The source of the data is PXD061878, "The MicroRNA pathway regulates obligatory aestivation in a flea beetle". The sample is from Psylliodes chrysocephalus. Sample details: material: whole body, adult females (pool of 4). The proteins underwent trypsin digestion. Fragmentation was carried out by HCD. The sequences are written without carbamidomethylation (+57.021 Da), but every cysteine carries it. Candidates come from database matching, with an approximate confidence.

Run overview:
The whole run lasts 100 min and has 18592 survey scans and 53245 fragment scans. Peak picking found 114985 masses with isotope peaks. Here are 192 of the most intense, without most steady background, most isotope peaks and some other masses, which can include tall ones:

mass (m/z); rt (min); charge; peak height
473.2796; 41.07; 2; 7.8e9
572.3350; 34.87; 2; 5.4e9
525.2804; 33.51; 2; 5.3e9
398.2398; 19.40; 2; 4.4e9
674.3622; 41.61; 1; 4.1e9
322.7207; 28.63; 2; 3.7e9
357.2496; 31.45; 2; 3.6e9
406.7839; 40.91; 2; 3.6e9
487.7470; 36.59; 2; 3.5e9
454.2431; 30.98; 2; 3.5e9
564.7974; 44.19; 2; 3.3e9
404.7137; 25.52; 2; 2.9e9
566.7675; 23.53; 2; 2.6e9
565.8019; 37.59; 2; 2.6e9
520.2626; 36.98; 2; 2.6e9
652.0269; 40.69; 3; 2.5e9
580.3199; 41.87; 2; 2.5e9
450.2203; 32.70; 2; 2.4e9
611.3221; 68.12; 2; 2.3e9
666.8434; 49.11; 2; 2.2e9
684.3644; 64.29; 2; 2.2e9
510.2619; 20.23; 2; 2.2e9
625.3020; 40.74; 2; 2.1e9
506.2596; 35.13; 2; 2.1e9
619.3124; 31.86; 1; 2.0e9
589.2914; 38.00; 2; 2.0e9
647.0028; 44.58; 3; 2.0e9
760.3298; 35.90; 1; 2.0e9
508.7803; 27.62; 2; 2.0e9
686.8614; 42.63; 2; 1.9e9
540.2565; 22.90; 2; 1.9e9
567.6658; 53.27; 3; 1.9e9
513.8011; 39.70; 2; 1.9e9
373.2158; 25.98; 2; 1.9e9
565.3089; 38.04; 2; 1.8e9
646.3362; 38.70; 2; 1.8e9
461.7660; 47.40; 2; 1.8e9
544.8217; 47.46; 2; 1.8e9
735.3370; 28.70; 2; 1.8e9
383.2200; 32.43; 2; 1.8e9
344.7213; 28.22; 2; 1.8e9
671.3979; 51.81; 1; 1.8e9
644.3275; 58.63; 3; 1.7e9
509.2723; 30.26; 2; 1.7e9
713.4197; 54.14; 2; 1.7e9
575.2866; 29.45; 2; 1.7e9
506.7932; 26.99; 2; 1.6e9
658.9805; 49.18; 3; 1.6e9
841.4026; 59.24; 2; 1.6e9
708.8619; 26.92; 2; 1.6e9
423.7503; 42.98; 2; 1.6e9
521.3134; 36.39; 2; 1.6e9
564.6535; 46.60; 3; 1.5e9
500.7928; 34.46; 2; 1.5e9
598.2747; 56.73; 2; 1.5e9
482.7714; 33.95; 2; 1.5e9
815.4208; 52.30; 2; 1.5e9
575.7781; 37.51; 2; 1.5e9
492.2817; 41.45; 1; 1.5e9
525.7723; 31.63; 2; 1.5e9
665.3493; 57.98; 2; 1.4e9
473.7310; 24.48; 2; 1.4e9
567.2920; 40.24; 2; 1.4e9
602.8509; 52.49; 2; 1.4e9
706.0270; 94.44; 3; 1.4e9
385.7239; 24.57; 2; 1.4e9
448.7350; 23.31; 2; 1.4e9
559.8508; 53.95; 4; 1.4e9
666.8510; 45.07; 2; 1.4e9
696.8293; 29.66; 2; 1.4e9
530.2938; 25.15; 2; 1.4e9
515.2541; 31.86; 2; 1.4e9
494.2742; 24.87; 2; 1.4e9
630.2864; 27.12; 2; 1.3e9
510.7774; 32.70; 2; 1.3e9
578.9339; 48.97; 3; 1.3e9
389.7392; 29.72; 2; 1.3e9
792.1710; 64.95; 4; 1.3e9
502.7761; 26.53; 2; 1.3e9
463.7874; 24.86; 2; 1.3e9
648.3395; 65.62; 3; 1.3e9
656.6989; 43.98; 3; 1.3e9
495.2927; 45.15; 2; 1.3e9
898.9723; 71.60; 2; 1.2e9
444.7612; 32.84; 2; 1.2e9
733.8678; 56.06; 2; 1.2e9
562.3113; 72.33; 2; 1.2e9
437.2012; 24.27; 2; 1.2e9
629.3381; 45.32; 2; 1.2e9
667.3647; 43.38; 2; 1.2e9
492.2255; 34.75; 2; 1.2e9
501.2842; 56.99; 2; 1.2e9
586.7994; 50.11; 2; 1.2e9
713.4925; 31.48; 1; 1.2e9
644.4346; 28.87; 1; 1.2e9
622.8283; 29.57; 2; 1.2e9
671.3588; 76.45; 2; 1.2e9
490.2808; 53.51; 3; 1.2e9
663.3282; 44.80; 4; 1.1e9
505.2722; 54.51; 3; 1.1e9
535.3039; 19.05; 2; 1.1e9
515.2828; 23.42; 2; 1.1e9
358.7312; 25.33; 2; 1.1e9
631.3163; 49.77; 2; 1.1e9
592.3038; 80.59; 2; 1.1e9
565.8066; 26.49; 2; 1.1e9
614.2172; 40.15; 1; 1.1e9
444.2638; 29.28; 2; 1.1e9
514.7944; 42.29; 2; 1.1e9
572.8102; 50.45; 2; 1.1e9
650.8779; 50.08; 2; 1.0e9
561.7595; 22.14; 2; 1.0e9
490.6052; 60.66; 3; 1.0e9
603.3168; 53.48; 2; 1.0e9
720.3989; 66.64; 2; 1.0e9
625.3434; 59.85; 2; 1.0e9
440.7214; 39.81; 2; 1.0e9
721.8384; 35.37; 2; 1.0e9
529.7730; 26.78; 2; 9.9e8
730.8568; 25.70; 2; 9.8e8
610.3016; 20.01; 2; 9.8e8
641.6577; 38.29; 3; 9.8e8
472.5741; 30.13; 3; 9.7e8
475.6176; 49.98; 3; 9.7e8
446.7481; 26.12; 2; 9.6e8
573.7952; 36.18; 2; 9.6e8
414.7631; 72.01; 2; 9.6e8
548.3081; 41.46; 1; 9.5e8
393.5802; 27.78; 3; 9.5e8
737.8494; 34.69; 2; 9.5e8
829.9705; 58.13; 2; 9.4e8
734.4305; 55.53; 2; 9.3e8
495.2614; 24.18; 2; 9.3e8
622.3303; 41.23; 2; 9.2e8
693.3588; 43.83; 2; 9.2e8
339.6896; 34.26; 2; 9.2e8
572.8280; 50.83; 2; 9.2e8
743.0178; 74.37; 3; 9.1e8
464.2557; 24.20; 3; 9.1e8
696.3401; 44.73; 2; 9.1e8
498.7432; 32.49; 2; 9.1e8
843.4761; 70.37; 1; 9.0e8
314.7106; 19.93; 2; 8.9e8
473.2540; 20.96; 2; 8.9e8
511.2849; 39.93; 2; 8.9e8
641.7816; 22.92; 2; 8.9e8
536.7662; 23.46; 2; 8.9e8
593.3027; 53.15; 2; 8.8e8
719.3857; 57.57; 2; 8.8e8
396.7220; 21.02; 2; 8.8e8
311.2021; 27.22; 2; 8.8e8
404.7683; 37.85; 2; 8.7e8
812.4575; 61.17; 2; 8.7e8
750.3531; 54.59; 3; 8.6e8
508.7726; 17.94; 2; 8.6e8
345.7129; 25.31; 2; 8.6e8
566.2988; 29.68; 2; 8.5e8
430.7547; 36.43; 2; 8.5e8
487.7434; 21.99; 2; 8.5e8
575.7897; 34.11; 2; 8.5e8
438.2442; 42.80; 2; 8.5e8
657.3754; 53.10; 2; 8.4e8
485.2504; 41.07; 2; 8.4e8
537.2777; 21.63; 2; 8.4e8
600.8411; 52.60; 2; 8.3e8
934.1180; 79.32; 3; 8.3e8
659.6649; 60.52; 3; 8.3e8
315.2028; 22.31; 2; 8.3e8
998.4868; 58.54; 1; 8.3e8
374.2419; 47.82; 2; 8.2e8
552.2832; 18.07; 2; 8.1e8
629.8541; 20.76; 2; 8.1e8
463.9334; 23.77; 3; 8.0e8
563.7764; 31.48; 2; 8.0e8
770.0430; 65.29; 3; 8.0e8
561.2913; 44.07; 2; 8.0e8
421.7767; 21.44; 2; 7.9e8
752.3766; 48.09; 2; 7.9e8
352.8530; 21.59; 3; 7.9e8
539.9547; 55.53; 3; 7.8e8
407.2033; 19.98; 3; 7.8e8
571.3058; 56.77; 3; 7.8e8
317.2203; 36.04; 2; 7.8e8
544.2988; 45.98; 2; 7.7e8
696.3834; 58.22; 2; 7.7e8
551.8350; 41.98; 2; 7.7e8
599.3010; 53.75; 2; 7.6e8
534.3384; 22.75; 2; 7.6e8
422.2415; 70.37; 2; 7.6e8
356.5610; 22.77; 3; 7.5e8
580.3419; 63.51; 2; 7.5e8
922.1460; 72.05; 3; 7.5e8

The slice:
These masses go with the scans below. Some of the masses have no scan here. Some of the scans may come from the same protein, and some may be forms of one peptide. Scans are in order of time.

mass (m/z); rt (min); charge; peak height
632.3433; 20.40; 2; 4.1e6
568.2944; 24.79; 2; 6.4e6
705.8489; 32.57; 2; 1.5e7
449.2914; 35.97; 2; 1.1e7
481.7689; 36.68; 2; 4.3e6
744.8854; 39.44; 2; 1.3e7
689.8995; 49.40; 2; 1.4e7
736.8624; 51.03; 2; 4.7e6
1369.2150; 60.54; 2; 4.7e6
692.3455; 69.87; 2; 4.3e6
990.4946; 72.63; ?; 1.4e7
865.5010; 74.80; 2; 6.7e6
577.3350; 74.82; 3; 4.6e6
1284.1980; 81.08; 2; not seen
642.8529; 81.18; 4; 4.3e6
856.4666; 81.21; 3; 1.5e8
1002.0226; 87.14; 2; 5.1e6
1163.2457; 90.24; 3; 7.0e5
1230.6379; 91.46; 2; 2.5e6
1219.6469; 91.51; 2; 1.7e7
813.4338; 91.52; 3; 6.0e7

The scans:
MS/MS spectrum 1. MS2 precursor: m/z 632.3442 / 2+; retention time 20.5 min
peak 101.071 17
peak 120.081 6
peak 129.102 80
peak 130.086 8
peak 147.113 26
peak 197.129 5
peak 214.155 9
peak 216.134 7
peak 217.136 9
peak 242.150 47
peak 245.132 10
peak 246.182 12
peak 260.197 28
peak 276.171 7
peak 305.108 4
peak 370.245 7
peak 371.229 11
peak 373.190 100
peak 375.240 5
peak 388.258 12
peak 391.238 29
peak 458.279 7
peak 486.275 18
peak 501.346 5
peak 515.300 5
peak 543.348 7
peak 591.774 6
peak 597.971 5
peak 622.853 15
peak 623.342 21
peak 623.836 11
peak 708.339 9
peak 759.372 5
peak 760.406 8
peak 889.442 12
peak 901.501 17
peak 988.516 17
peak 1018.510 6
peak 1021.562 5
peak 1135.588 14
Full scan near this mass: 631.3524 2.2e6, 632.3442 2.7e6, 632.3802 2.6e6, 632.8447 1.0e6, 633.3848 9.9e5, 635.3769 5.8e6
Fragment ions:
- immonium F, 120.081
- y1-H2O, 129.102
- y1-NH3, 130.086
- y1, 147.113
- y2, 246.182
- b2, 276.171
- b3, 375.240
- b4-H2O, 486.275
- y5, 543.348
- precursor-H2O 2+, 623.342
- precursor-NH3 2+, 623.836
- y7, 760.406
- y8, 889.442
- y9, 988.516
- b9, 1018.510
- y10, 1135.588
Interpretation: KFVEGCPTVVK
Est. probability: 99%
From: 39S ribosomal protein L12, mitochondrial (PSYICH_LOCUS10744, A0A9P0GI14)

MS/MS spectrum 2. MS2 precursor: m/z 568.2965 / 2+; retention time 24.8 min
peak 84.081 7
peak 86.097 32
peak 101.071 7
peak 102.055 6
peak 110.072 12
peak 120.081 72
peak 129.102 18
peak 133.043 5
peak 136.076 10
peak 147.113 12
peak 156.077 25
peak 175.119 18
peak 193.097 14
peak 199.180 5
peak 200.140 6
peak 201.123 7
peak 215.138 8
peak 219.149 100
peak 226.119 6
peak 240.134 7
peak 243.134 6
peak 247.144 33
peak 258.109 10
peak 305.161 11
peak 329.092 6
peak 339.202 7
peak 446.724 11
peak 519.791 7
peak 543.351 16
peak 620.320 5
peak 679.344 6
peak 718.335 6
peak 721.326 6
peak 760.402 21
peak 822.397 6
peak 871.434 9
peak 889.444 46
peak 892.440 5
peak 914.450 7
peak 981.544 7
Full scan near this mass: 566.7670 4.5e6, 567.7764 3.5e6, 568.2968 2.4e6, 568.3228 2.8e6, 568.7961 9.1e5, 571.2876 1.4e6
Against scan 1, this peptide measures about 128.10 Da lighter. Recurring here: scan 1's y1, y5, y7 and y8. Shifted by that mass: scan 1's b3 to 247.144 (b2 here).
Fragment ions:
- immonium K-NH3, 84.081
- immonium E, 102.055
- immonium F, 120.081
- y1-H2O, 129.102
- immonium C(cam), 133.043
- y1, 147.113
- int TV, 201.123
- a2, 219.149
- b2, 247.144
- y5, 543.351
- y7, 760.402
- y8-H2O, 871.434
- y8, 889.444
Interpretation: FVEGCPTVVK
Est. probability: 90%
From: 39S ribosomal protein L12, mitochondrial (PSYICH_LOCUS10744, A0A9P0GI14)

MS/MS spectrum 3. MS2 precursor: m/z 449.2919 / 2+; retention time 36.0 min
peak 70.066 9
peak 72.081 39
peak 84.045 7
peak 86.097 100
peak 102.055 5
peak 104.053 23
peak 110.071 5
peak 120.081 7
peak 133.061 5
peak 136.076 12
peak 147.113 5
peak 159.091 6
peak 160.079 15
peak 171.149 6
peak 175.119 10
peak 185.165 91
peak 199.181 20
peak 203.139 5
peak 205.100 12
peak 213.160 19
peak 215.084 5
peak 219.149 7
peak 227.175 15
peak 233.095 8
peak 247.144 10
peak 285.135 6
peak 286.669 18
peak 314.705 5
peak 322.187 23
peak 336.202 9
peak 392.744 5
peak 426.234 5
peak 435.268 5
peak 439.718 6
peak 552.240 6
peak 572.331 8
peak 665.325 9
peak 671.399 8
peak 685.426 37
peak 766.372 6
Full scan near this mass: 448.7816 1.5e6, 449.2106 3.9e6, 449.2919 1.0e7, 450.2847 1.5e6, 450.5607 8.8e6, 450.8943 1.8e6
Fragment ions:
- immonium P, 70.066
- immonium V, 72.081
- immonium L/I, 86.097
- y1, 147.113
- a2, 185.165
- int LL-CO, 199.181
- b2, 213.160
- int LL, 227.175
- y6 2+, 314.705
- y7, 685.426
Interpretation: VIGPTGLLK
Est. probability: 90%
From: ABC-type glutathione-S-conjugate transporter (PSYICH_LOCUS5655, A0A9P0G7P5)

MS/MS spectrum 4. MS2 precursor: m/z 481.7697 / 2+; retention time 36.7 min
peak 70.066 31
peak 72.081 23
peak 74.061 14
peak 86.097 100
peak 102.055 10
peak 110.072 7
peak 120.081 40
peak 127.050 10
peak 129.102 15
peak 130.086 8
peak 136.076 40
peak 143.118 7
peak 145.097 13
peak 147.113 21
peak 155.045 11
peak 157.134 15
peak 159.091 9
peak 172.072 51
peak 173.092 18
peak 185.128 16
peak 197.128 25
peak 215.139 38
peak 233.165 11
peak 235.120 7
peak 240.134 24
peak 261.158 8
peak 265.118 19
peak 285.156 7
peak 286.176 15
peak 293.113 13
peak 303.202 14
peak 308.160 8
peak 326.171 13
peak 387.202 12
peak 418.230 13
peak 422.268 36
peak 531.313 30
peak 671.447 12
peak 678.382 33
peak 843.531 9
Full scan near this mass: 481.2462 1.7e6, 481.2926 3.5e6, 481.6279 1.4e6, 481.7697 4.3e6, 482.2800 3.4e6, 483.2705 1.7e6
Fragment ions:
- immonium V, 72.081
- immonium L/I, 86.097
- immonium F, 120.081
- y1-H2O, 129.102
- y1-NH3, 130.086
- y1, 147.113
- b2-NH3, 155.045
- b2, 172.072
- int IF-CO, 233.165
- int IF, 261.158
- b3, 285.156
- y3-NH3, 286.176
- y3, 303.202
- y4, 418.230
- y5, 531.313
- y6, 678.382
Interpretation: GNIFIDGVK
Est. probability: 99%
From: ABC-type glutathione-S-conjugate transporter (PSYICH_LOCUS5655, A0A9P0G7P5)

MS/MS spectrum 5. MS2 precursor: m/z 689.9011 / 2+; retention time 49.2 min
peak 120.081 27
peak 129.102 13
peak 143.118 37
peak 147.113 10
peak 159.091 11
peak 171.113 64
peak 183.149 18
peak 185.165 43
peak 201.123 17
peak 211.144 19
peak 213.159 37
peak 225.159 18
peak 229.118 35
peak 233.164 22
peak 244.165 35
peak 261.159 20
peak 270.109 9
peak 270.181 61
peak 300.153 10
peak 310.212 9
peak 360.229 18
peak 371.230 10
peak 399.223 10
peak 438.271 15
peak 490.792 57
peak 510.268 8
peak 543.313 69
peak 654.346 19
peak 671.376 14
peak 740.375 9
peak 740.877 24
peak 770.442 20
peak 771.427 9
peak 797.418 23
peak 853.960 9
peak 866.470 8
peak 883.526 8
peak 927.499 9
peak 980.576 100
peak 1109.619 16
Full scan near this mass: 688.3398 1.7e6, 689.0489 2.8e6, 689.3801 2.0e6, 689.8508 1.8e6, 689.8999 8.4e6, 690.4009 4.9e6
Fragment ions:
- y1-H2O, 129.102
- a2, 143.118
- y1, 147.113
- b2, 171.113
- int PL-CO, 183.149
- int IV-CO, 185.165
- int VE-CO, 201.123
- int PL, 211.144
- int IV, 213.159
- int VE, 229.118
- b3, 270.181
- int ALD, 300.153
- int PLV, 310.212
- a4, 371.230
- b4, 399.223
- int PLVQ, 438.271
- y9 2+, 490.792
- y5, 543.313
- y6-NH3, 654.346
- y6, 671.376
- y7, 770.442
- y8, 883.526
- y9, 980.576
- y10, 1109.619
Interpretation: GIVEPLVQPALDK
Est. probability: 99%
From: Uncharacterized protein (PSYICH_LOCUS5122, A0A9P0CQG7)

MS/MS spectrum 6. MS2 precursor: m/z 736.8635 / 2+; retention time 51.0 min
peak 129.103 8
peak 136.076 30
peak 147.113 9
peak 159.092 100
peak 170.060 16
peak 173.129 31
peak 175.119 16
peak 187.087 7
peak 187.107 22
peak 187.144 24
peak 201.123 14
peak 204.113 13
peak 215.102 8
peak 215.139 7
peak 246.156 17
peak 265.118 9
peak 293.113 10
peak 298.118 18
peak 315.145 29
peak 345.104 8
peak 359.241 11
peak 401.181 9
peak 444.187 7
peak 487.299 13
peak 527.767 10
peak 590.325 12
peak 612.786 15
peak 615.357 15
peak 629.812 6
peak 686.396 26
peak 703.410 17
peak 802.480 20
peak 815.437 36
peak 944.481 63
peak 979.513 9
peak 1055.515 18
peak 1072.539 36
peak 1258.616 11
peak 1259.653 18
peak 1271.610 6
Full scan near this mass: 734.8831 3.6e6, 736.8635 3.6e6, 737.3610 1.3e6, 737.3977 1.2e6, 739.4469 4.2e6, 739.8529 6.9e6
Fragment ions:
- immonium W, 159.092
- y1, 175.119
- a2, 187.107
- b2, 215.102
- y2, 246.156
- int WQ, 315.145
- y3, 359.241
- b3, 401.181
- int WQE, 444.187
- y4, 487.299
- y9-H2O 2+, 527.767
- y5, 615.357
- y10 2+, 629.812
- y6, 686.396
- y7, 815.437
- y8, 944.481
- y9-NH3, 1055.515
- y9, 1072.539
- y10, 1258.616
Interpretation: DVWQEEAQQLAR
Est. probability: 99%
From: Ras-like protein 2 (PSYICH_LOCUS14347, A0A9P0GMQ0)

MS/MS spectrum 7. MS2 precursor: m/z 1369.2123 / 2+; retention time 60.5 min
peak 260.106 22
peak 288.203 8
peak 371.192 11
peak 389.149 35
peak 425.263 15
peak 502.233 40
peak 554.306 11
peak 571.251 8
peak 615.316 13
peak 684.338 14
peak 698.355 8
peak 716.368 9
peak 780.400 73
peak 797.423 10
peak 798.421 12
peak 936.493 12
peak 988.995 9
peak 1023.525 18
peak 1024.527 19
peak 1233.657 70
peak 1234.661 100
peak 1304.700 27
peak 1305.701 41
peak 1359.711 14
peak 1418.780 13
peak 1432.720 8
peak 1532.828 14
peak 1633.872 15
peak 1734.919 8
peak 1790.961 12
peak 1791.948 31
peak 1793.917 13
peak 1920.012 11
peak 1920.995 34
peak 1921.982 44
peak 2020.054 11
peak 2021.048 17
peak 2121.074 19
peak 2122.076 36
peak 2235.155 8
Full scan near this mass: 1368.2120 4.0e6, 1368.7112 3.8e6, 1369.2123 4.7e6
Fragment ions: nothing assigned
Interpretation: unidentified

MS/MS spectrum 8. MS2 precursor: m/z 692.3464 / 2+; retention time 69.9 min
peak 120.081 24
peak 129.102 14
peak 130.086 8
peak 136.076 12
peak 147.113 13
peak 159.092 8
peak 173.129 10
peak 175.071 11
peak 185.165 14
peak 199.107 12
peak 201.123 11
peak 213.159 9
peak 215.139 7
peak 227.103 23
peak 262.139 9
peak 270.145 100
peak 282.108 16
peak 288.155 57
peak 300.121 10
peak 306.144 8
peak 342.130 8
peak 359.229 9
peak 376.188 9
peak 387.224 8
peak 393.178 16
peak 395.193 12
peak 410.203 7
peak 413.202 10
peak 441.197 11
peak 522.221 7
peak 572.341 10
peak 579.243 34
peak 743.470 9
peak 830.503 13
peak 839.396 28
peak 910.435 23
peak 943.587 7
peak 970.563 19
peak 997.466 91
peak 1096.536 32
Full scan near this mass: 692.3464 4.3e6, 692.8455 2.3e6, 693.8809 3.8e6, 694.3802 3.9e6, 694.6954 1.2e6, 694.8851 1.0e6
Fragment ions:
- immonium F, 120.081
- y1-H2O, 129.102
- y1-NH3, 130.086
- y1, 147.113
- int SL-CO, 173.129
- b2, 175.071
- int LV-CO, 185.165
- int SL, 201.123
- int LV, 213.159
- y2, 262.139
- b3-H2O, 270.145
- b3, 288.155
- int SAF, 306.144
- a4, 359.229
- b4, 387.224
- y3, 393.178
- y4, 522.221
- y5, 579.243
- y7, 839.396
- y8, 910.435
- y9, 997.466
- y10, 1096.536
Interpretation: SSLVSAFLGEMDK
Est. probability: 99%
From: ABC-type glutathione-S-conjugate transporter (PSYICH_LOCUS5655, A0A9P0G7P5)

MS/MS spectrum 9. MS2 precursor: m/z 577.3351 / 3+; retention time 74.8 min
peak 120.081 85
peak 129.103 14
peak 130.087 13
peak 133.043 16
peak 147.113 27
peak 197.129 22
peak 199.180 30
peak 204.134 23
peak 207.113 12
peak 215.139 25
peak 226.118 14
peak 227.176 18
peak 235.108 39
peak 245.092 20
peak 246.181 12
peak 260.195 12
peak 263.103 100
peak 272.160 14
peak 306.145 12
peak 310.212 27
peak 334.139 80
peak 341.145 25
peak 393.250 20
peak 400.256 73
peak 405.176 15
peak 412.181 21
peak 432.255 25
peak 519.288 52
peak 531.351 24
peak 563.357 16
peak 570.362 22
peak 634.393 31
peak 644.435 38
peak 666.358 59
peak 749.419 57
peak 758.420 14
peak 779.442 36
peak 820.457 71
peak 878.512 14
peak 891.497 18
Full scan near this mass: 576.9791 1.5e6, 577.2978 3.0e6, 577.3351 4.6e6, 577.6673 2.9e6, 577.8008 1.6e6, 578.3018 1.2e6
Fragment ions:
- immonium F, 120.081
- b2-H2O, 197.129
- b2, 215.139
- b3-H2O, 310.212
- int PQD, 341.145
- int PQDA, 412.181
- y4, 432.255
- y5, 519.288
- y6, 666.358
- y14-H2O 2+, 749.419
- y7, 779.442
- y8, 878.512
Interpretation: LTIIPQDAVLFSGSLR
Est. probability: 90%
From: ABC-type glutathione-S-conjugate transporter (PSYICH_LOCUS5655, A0A9P0G7P5)

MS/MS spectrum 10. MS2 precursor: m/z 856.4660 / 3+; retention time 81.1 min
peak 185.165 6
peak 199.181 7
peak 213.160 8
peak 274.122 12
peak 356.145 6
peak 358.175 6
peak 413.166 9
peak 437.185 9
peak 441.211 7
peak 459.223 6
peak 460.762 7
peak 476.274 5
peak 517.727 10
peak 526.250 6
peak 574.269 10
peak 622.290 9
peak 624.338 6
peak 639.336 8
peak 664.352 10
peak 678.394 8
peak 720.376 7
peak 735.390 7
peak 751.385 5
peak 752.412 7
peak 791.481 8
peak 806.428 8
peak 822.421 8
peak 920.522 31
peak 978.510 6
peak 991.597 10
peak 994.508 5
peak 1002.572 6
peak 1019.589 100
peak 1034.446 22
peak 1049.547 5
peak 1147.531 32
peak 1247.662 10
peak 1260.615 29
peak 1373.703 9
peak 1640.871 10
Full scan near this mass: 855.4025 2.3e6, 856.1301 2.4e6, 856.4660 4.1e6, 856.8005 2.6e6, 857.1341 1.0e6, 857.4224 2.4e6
Fragment ions:
- int PEE, 356.145
- int PPY, 358.175
- int PEEG, 413.166
- int PPYT, 459.223
- b9 2+, 460.762
- int PEEGL, 526.250
- int PPYTY, 622.290
- int PEEGLL, 639.336
- b7, 678.394
- b8, 791.481
- b9, 920.522
- a10, 991.597
- b10-NH3, 1002.572
- b10, 1019.589
- b15, 1640.871
Interpretation: KGPAPLNLEVPPYTYPEEGLLIVG selected as M+1
Est. probability: 60%
From: Cytochrome b-c1 complex subunit Rieske, mitochondrial (PSYICH_LOCUS13911, A0A9P0DAI0), if the peptide is right

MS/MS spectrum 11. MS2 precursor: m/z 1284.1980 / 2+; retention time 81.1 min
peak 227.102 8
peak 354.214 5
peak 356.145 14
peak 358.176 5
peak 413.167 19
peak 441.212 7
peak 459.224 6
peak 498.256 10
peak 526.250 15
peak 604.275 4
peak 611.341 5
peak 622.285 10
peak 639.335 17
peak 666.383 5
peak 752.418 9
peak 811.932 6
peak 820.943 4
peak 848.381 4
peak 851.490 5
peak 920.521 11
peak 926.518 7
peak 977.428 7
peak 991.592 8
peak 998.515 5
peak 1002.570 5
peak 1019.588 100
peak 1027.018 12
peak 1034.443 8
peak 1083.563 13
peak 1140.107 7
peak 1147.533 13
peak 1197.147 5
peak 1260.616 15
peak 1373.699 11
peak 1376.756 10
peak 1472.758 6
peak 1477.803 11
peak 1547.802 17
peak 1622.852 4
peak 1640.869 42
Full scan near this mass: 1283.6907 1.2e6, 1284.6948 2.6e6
Fragment ions:
- int PE, 227.102
- b4, 354.214
- int PEE, 356.145
- int PPY, 358.176
- int PEEG, 413.167
- int PPYT, 459.224
- int PEEGL, 526.250
- int PPYTY, 622.285
- int PEEGLL, 639.335
- int PLNLEV, 666.383
- b15-H2O 2+, 811.932
- b15 2+, 820.943
- b9, 920.521
- y9, 926.518
- a10, 991.592
- b18 2+, 998.515
- b10-NH3, 1002.570
- b10, 1019.588
- b19 2+, 1027.018
- b20 2+, 1083.563
- b21 2+, 1140.107
- b13, 1376.756
- b14, 1477.803
- y14, 1547.802
- b15-H2O, 1622.852
- b15, 1640.869
Interpretation: KGPAPLNLEVPPYTYPEEGLLIVG selected as M+1
Est. probability: 90%
From: Cytochrome b-c1 complex subunit Rieske, mitochondrial (PSYICH_LOCUS13911, A0A9P0DAI0)

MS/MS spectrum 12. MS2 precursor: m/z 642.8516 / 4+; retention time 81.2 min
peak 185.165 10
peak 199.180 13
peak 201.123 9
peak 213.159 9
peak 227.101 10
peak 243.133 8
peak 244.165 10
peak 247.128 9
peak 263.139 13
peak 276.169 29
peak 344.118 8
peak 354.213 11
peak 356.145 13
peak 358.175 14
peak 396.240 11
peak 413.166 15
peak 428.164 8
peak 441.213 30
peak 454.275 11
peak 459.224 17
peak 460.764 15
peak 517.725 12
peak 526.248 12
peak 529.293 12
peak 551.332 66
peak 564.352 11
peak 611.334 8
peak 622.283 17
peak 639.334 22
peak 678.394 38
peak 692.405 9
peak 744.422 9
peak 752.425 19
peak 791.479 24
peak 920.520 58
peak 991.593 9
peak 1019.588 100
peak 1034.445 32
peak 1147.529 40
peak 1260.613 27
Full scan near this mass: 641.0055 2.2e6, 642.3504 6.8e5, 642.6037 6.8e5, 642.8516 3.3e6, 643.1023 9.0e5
Fragment ions:
- b4, 354.213
- int PEE, 356.145
- int PPY, 358.175
- b8 2+, 396.240
- int PEEG, 413.166
- int PPYT, 459.224
- b9 2+, 460.764
- int PEEGL, 526.248
- b6, 564.352
- int PPYTY, 622.283
- int PEEGLL, 639.334
- b7, 678.394
- b8, 791.479
- b9, 920.520
- a10, 991.593
- b10, 1019.588
Interpretation: KGPAPLNLEVPPYTYPEEGLLIVG selected as M+2
Est. probability: 90%
From: Cytochrome b-c1 complex subunit Rieske, mitochondrial (PSYICH_LOCUS13911, A0A9P0DAI0)

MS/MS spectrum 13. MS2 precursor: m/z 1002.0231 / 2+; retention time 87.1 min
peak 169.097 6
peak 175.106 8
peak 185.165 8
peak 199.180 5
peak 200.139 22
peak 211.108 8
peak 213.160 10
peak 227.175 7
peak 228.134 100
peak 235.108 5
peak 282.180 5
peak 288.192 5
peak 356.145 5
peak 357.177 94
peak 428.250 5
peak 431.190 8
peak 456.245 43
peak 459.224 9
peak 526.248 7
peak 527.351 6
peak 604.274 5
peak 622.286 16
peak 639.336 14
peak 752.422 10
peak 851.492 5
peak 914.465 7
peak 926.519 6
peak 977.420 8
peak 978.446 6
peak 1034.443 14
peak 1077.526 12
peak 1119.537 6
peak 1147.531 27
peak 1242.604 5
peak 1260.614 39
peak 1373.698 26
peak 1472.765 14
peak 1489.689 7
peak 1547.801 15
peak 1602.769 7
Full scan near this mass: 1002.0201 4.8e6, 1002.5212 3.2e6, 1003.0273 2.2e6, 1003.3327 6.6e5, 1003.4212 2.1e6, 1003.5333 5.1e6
Fragment ions:
- y2, 175.106
- int IV-CO, 185.165
- int LL-CO, 199.180
- a2, 200.139
- b2-NH3, 211.108
- int IV, 213.160
- int LL, 227.175
- b2, 228.134
- y3, 288.192
- int PEE, 356.145
- b3, 357.177
- a4, 428.250
- b4, 456.245
- int PPYT, 459.224
- int PEEGL, 526.248
- int PPYTY, 622.286
- int PEEGLL, 639.336
- b8, 914.465
- y9, 926.519
- b9, 1077.526
- b13, 1489.689
- y14, 1547.801
- b14, 1602.769
Interpretation: NLEVPPYTYPEEGLLIVG
Est. probability: 99%
From: Cytochrome b-c1 complex subunit Rieske, mitochondrial (PSYICH_LOCUS13911, A0A9P0DAI0)

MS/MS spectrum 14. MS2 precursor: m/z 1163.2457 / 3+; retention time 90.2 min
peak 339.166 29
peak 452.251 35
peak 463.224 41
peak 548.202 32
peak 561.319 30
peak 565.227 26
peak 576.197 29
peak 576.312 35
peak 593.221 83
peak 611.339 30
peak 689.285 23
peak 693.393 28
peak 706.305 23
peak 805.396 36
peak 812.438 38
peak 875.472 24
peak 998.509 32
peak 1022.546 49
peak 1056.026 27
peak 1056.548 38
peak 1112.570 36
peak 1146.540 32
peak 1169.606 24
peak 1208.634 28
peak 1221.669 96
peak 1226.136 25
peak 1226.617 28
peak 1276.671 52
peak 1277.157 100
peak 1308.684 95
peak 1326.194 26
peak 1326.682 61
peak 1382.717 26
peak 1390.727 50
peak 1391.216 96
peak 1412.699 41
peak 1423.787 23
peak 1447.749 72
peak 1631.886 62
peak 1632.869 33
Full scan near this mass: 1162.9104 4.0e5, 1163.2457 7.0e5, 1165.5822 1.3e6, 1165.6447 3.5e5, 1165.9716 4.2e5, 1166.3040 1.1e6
Fragment ions:
- y5, 463.224
- a5, 565.227
- b5-NH3, 576.197
- y6, 576.312
- b5, 593.221
- y12 2+, 611.339
- b6-NH3, 689.285
- b6, 706.305
- y8, 812.438
- y19 2+, 998.509
- y20 2+, 1056.026
- y21 2+, 1112.570
- y12, 1221.669
- y23 2+, 1226.136
- y24 2+, 1276.671
- y13, 1308.684
- y25 2+, 1326.194
- y26 2+, 1390.727
Interpretation: TDDNFIEVTNLLDWEASTLSPQLAHVLGGSSR selected as M+2
Est. probability: 65%
Other contenders: TDDNFIEVTN[Deamidated]LLDWEASTLSPQLAHVLGGSSR selected as M+1 (25%)
From: Methionine--tRNA ligase, cytoplasmic (PSYICH_LOCUS14712, A0A9P0D586)

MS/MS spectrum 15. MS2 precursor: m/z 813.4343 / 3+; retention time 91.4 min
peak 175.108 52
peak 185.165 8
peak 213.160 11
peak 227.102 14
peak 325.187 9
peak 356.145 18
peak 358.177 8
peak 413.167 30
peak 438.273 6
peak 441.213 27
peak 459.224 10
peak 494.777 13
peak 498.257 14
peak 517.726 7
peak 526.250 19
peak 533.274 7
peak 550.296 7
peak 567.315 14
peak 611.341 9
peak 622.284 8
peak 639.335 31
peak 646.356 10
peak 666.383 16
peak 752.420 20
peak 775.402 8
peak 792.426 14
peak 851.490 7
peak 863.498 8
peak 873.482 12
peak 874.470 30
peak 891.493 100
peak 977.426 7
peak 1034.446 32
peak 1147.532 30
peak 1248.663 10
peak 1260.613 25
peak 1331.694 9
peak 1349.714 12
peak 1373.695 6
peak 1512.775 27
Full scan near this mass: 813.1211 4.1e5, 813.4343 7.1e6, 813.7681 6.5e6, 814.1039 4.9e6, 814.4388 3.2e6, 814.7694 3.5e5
Against scan 13, the neutral mass is about 435.25 Da heavier. Shared peaks include scan 13's y2. Moved by the same mass: scan 13's b3 to 792.426 (b8 here), b4 to 891.493 (b9 here), b8 to 1349.714 (b13 here), b9 to 1512.775 (b14 here).
Fragment ions:
- y2, 175.108
- int IV-CO, 185.165
- int IV, 213.160
- int PE, 227.102
- int PLN, 325.187
- int PEE, 356.145
- int PPY, 358.177
- int PEEG, 413.167
- int PLNL, 438.273
- int PPYT, 459.224
- int PEEGL, 526.250
- b6-NH3, 533.274
- b6, 550.296
- int PLNLE, 567.315
- int PPYTY, 622.284
- int PEEGLL, 639.335
- b7-NH3, 646.356
- int PLNLEV, 666.383
- b8-NH3, 775.402
- b8, 792.426
- a9, 863.498
- b9-H2O, 873.482
- b9-NH3, 874.470
- b9, 891.493
- b12, 1248.663
- b13-H2O, 1331.694
- b13, 1349.714
- b14, 1512.775
Interpretation: GPAPLNLEVPPYTYPEEGLLIVG
Est. probability: 90%
From: Cytochrome b-c1 complex subunit Rieske, mitochondrial (PSYICH_LOCUS13911, A0A9P0DAI0)

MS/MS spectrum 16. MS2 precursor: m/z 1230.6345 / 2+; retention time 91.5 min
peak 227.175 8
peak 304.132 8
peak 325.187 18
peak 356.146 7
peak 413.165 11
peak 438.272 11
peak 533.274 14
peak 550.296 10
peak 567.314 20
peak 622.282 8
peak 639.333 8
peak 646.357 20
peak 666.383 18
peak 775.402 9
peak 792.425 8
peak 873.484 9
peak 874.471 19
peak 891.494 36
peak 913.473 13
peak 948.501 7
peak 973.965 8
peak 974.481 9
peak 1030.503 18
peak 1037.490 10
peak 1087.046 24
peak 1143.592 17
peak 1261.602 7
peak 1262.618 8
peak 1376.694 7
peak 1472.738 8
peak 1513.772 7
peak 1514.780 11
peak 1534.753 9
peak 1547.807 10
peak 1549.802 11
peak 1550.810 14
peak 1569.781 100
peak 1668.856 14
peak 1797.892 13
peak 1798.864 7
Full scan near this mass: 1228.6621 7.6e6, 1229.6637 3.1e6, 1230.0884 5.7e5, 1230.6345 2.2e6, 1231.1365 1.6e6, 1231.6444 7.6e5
Fragment ions:
- int LL, 227.175
- int PLN, 325.187
- int PLNL, 438.272
- b6-NH3, 533.274
- b6, 550.296
- int PLNLE, 567.314
- b7-NH3, 646.357
- int PLNLEV, 666.383
- b8-NH3, 775.402
- b8, 792.425
- b9-H2O, 873.484
- b9-NH3, 874.471
- b9, 891.494
- y9, 948.501
- y13, 1472.738
- y14, 1569.781
- y15, 1668.856
- y16, 1797.892
Interpretation: GPAPLNLEVPPYTYPEEGLLIVG, carrying a sodium ion in place of a proton (+21.982 Da) at an undetermined site
Est. probability: 40%
From: Cytochrome b-c1 complex subunit Rieske, mitochondrial (PSYICH_LOCUS13911, A0A9P0DAI0), if the peptide is right

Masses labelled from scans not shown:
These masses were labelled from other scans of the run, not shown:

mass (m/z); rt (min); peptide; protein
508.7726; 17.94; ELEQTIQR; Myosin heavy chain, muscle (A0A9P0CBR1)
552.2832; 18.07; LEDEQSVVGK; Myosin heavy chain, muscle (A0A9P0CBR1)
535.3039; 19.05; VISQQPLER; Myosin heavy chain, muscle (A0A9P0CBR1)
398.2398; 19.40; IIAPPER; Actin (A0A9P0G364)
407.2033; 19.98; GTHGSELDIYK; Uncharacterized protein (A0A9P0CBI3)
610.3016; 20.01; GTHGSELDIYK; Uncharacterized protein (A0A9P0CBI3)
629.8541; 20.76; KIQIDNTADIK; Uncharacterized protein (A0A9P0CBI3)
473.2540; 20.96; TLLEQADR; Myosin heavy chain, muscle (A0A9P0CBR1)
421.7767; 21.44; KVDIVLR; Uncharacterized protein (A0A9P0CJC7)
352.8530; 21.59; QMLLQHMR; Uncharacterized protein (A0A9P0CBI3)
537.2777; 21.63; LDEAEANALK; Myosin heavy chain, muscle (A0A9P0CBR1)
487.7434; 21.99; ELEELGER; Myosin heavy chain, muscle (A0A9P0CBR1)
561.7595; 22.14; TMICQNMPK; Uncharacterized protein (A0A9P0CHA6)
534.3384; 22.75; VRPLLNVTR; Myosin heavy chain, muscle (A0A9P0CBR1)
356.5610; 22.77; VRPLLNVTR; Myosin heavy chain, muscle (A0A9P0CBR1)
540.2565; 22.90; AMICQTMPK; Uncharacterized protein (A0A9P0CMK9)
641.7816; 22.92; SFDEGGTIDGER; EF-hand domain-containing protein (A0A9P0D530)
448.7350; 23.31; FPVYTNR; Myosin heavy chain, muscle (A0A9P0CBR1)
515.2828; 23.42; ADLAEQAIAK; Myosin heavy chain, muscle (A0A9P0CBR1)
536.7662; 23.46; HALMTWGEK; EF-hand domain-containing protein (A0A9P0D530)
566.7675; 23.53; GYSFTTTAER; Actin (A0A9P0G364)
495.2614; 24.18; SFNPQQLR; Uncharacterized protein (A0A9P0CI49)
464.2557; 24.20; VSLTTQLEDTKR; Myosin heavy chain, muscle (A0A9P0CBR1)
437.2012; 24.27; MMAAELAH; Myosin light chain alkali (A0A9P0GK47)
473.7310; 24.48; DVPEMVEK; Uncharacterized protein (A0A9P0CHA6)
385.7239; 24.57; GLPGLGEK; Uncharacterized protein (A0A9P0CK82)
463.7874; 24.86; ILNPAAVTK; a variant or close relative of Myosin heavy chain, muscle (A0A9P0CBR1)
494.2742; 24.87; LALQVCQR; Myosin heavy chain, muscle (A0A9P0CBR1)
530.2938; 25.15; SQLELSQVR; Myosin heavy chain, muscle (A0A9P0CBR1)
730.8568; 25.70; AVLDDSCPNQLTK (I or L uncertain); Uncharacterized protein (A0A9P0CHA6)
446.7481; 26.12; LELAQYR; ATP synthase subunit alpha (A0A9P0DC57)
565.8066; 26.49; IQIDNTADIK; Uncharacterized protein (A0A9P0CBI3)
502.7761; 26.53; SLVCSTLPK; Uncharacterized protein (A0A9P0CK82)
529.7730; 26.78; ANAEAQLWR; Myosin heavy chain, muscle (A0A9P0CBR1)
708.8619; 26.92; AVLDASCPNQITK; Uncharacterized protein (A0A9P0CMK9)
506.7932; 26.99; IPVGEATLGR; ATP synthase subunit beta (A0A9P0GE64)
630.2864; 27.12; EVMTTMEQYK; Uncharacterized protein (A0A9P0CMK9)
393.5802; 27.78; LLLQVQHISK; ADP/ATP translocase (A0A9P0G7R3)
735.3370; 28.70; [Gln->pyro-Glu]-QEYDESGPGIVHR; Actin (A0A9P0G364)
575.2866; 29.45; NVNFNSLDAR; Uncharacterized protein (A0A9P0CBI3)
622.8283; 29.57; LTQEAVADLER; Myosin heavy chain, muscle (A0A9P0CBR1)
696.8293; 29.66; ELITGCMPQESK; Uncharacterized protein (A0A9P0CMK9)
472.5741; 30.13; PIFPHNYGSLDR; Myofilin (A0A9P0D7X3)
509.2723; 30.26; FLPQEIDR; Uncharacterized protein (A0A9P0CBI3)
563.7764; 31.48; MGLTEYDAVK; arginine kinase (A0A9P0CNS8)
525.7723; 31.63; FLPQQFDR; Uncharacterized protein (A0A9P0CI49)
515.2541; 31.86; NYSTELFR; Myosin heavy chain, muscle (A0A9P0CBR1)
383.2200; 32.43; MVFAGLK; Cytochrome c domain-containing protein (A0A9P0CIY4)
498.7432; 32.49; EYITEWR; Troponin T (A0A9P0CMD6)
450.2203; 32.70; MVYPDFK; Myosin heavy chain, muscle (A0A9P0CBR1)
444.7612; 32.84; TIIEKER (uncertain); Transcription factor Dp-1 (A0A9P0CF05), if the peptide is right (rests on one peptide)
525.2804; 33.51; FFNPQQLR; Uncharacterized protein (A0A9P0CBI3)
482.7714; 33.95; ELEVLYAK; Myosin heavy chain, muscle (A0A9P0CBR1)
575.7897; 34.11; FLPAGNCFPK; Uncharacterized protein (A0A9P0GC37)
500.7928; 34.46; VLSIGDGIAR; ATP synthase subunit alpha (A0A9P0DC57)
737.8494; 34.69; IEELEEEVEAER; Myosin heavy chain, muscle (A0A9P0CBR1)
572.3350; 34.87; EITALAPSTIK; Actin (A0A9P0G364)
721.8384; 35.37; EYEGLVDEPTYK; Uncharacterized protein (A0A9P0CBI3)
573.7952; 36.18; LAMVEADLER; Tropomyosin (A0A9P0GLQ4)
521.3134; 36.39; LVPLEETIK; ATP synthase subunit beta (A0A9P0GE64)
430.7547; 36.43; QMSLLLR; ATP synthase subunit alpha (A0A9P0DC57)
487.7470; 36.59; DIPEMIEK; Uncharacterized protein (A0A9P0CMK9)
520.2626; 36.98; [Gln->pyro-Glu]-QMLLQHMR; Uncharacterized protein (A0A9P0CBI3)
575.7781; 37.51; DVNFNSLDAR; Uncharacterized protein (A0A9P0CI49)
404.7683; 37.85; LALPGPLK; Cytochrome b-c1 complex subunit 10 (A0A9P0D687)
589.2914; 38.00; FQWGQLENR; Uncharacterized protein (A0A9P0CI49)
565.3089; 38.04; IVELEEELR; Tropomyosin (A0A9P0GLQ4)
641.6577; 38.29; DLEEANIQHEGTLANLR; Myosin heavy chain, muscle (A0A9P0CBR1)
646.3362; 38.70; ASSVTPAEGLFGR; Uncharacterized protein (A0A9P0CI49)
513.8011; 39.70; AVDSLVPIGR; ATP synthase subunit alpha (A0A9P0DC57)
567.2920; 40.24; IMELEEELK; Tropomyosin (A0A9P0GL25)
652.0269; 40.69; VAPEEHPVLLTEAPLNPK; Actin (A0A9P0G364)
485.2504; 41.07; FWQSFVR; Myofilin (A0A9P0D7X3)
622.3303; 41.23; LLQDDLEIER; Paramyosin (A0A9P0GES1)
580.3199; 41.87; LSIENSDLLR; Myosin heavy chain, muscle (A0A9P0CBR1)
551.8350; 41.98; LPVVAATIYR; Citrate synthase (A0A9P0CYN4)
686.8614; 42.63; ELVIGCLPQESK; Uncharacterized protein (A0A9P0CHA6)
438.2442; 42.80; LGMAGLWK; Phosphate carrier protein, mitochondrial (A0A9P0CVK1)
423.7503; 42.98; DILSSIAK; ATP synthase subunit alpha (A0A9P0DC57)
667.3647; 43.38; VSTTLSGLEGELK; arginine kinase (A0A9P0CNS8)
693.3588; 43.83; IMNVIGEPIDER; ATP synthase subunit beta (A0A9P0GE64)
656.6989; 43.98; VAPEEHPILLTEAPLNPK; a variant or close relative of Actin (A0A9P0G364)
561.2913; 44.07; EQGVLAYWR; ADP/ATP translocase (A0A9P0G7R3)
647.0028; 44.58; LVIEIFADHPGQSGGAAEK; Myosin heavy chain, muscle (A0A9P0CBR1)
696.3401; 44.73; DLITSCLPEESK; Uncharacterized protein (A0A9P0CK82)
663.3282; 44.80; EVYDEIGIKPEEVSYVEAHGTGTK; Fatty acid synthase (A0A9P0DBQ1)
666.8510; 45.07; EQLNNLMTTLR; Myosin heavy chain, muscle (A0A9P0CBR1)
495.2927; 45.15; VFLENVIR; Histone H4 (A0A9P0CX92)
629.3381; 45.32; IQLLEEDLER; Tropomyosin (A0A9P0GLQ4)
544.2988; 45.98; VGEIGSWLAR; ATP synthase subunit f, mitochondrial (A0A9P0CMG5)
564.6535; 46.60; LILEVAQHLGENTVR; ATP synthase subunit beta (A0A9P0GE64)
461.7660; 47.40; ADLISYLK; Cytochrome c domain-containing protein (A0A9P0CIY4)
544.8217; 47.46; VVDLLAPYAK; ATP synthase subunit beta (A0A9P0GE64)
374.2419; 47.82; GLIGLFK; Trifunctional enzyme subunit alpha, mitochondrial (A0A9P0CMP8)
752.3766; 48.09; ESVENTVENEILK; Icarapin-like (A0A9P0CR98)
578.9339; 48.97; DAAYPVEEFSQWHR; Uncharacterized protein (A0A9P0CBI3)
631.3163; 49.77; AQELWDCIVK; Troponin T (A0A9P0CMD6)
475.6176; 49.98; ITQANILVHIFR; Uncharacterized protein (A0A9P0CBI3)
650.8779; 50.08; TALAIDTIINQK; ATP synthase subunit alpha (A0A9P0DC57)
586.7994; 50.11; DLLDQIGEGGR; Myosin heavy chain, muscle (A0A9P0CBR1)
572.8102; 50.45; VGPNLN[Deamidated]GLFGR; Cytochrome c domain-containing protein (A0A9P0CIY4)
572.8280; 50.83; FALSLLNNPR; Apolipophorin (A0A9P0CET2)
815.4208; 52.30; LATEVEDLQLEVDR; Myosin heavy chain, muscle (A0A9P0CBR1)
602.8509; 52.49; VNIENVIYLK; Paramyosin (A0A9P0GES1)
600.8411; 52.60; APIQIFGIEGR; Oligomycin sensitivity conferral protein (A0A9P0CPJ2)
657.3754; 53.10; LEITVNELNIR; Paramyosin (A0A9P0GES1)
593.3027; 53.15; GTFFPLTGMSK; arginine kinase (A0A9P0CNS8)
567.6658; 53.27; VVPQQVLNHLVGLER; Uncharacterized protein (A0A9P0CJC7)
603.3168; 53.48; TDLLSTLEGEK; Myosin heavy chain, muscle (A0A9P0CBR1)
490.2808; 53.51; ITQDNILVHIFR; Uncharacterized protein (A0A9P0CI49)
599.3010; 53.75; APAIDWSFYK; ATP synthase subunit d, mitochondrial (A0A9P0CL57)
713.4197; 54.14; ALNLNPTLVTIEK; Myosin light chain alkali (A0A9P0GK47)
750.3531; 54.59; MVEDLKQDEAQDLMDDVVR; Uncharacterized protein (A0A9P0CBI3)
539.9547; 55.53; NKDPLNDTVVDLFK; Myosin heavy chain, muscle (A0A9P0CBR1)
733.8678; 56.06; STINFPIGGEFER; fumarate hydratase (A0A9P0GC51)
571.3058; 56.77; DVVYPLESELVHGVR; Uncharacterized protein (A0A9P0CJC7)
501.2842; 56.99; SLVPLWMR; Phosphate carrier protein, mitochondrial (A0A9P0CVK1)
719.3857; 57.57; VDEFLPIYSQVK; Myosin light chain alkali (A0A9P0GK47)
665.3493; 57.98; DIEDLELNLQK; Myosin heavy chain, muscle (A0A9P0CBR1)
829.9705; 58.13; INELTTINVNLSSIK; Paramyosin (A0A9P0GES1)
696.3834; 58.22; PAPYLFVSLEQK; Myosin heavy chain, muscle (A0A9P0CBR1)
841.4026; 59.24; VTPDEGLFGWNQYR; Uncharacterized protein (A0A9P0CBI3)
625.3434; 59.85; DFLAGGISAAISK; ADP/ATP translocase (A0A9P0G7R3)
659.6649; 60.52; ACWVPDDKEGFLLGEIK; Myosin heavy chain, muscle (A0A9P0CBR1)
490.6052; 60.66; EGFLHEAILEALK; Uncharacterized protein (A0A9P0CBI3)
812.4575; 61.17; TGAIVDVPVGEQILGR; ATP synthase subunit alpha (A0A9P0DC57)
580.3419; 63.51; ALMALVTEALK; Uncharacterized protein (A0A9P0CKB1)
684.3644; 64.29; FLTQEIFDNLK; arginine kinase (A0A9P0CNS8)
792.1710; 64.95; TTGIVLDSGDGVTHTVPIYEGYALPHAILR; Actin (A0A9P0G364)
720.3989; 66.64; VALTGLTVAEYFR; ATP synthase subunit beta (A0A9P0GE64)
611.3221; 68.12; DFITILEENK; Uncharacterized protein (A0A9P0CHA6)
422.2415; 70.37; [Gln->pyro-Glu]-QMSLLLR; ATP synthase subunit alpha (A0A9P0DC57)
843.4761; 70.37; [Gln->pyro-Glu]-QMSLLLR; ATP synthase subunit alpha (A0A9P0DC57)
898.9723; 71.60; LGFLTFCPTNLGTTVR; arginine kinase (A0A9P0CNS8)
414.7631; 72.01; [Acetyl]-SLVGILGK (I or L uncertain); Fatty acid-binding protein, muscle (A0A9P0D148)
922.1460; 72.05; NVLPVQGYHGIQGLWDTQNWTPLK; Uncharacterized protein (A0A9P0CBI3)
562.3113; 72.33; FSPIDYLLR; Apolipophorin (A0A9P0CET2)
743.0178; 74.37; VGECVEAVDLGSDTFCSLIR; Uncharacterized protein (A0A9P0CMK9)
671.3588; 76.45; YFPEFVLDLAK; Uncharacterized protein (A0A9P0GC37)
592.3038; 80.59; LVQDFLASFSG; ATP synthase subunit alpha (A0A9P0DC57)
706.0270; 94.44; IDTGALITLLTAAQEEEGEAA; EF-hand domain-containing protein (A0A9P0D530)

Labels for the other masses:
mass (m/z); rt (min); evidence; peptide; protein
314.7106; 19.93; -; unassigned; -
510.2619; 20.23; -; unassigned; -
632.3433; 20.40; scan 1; KFVEGCPTVVK; 39S ribosomal protein L12, mitochondrial (A0A9P0GI14)
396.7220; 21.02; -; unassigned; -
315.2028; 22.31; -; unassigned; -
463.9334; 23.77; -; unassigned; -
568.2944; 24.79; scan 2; FVEGCPTVVK; 39S ribosomal protein L12, mitochondrial (A0A9P0GI14)
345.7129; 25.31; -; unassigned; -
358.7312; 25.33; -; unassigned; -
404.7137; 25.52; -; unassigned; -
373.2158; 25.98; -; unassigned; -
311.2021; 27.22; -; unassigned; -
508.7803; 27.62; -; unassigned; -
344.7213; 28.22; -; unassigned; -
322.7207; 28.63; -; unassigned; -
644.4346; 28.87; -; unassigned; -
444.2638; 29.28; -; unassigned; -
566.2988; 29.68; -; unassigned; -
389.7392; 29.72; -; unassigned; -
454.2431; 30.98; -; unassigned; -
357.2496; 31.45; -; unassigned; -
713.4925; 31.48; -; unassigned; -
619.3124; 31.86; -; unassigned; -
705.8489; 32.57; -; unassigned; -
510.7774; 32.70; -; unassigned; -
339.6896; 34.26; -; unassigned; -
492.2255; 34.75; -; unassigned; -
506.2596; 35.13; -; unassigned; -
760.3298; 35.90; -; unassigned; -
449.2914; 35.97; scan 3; VIGPTGLLK; ABC-type glutathione-S-conjugate transporter (A0A9P0G7P5)
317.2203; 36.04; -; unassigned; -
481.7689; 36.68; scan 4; GNIFIDGVK; ABC-type glutathione-S-conjugate transporter (A0A9P0G7P5)
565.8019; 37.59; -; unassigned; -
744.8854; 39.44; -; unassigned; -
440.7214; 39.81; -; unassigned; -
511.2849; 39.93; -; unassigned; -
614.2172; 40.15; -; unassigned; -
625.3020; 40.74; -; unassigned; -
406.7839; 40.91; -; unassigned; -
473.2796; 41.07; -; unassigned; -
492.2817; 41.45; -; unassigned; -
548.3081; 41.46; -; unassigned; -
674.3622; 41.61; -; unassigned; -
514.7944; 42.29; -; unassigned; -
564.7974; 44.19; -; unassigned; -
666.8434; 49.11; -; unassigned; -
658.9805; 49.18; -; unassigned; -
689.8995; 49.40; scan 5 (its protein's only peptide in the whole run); GIVEPLVQPALDK; Uncharacterized protein (A0A9P0CQG7) (rests on one peptide)
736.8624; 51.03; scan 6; DVWQEEAQQLAR; Ras-like protein 2 (A0A9P0GMQ0)
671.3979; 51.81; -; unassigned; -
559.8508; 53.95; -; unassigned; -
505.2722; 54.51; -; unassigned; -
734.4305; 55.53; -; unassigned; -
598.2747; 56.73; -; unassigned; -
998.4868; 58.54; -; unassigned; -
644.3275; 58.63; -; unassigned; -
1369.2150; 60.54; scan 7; unassigned; -
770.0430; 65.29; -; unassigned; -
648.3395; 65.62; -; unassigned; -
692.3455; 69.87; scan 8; SSLVSAFLGEMDK; ABC-type glutathione-S-conjugate transporter (A0A9P0G7P5)
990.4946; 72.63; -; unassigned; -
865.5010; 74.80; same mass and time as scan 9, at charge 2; LTIIPQDAVLFSGSLR; ABC-type glutathione-S-conjugate transporter (A0A9P0G7P5)
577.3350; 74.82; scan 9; LTIIPQDAVLFSGSLR; ABC-type glutathione-S-conjugate transporter (A0A9P0G7P5)
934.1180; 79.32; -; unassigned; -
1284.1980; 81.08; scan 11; KGPAPLNLEVPPYTYPEEGLLIVG selected as M+1; Cytochrome b-c1 complex subunit Rieske, mitochondrial (A0A9P0DAI0)
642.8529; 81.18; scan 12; KGPAPLNLEVPPYTYPEEGLLIVG selected as M+2; Cytochrome b-c1 complex subunit Rieske, mitochondrial (A0A9P0DAI0)
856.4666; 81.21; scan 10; KGPAPLNLEVPPYTYPEEGLLIVG selected as M+1 (uncertain); Cytochrome b-c1 complex subunit Rieske, mitochondrial (A0A9P0DAI0), if the peptide is right
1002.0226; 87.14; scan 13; NLEVPPYTYPEEGLLIVG; Cytochrome b-c1 complex subunit Rieske, mitochondrial (A0A9P0DAI0)
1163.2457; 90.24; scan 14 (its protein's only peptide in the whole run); TDDNFIEVTNLLDWEASTLSPQLAHVLGGSSR selected as M+2 (uncertain); Methionine--tRNA ligase, cytoplasmic (A0A9P0D586) (rests on one peptide)
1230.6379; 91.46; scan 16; GPAPLNLEVPPYTYPEEGLLIVG and a sodium ion in place of a proton (+21.982 Da), position not fixed by the fragments (only a guess); Cytochrome b-c1 complex subunit Rieske, mitochondrial (A0A9P0DAI0), if the peptide is right
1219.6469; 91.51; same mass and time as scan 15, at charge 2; GPAPLNLEVPPYTYPEEGLLIVG; Cytochrome b-c1 complex subunit Rieske, mitochondrial (A0A9P0DAI0)
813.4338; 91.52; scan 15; GPAPLNLEVPPYTYPEEGLLIVG; Cytochrome b-c1 complex subunit Rieske, mitochondrial (A0A9P0DAI0)

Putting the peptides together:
- Scans 1 and 2: 2 peptides of 39S ribosomal protein L12, mitochondrial (PSYICH_LOCUS10744, A0A9P0GI14). These scans cover residues 147-157 of its 182 residues.
- Scans 3, 4, 8 and 9: 4 peptides of ABC-type glutathione-S-conjugate transporter (PSYICH_LOCUS5655, A0A9P0G7P5). These scans cover residues 710-722, 835-843, 1539-1547 and 1560-1575 of its 1722 residues.
- Scans 11, 12, 13 and 15: 3 peptides of Cytochrome b-c1 complex subunit Rieske, mitochondrial (PSYICH_LOCUS13911, A0A9P0DAI0). These scans cover residues 245-268 of its 268 residues. Scans 10 and 16 may belong here too.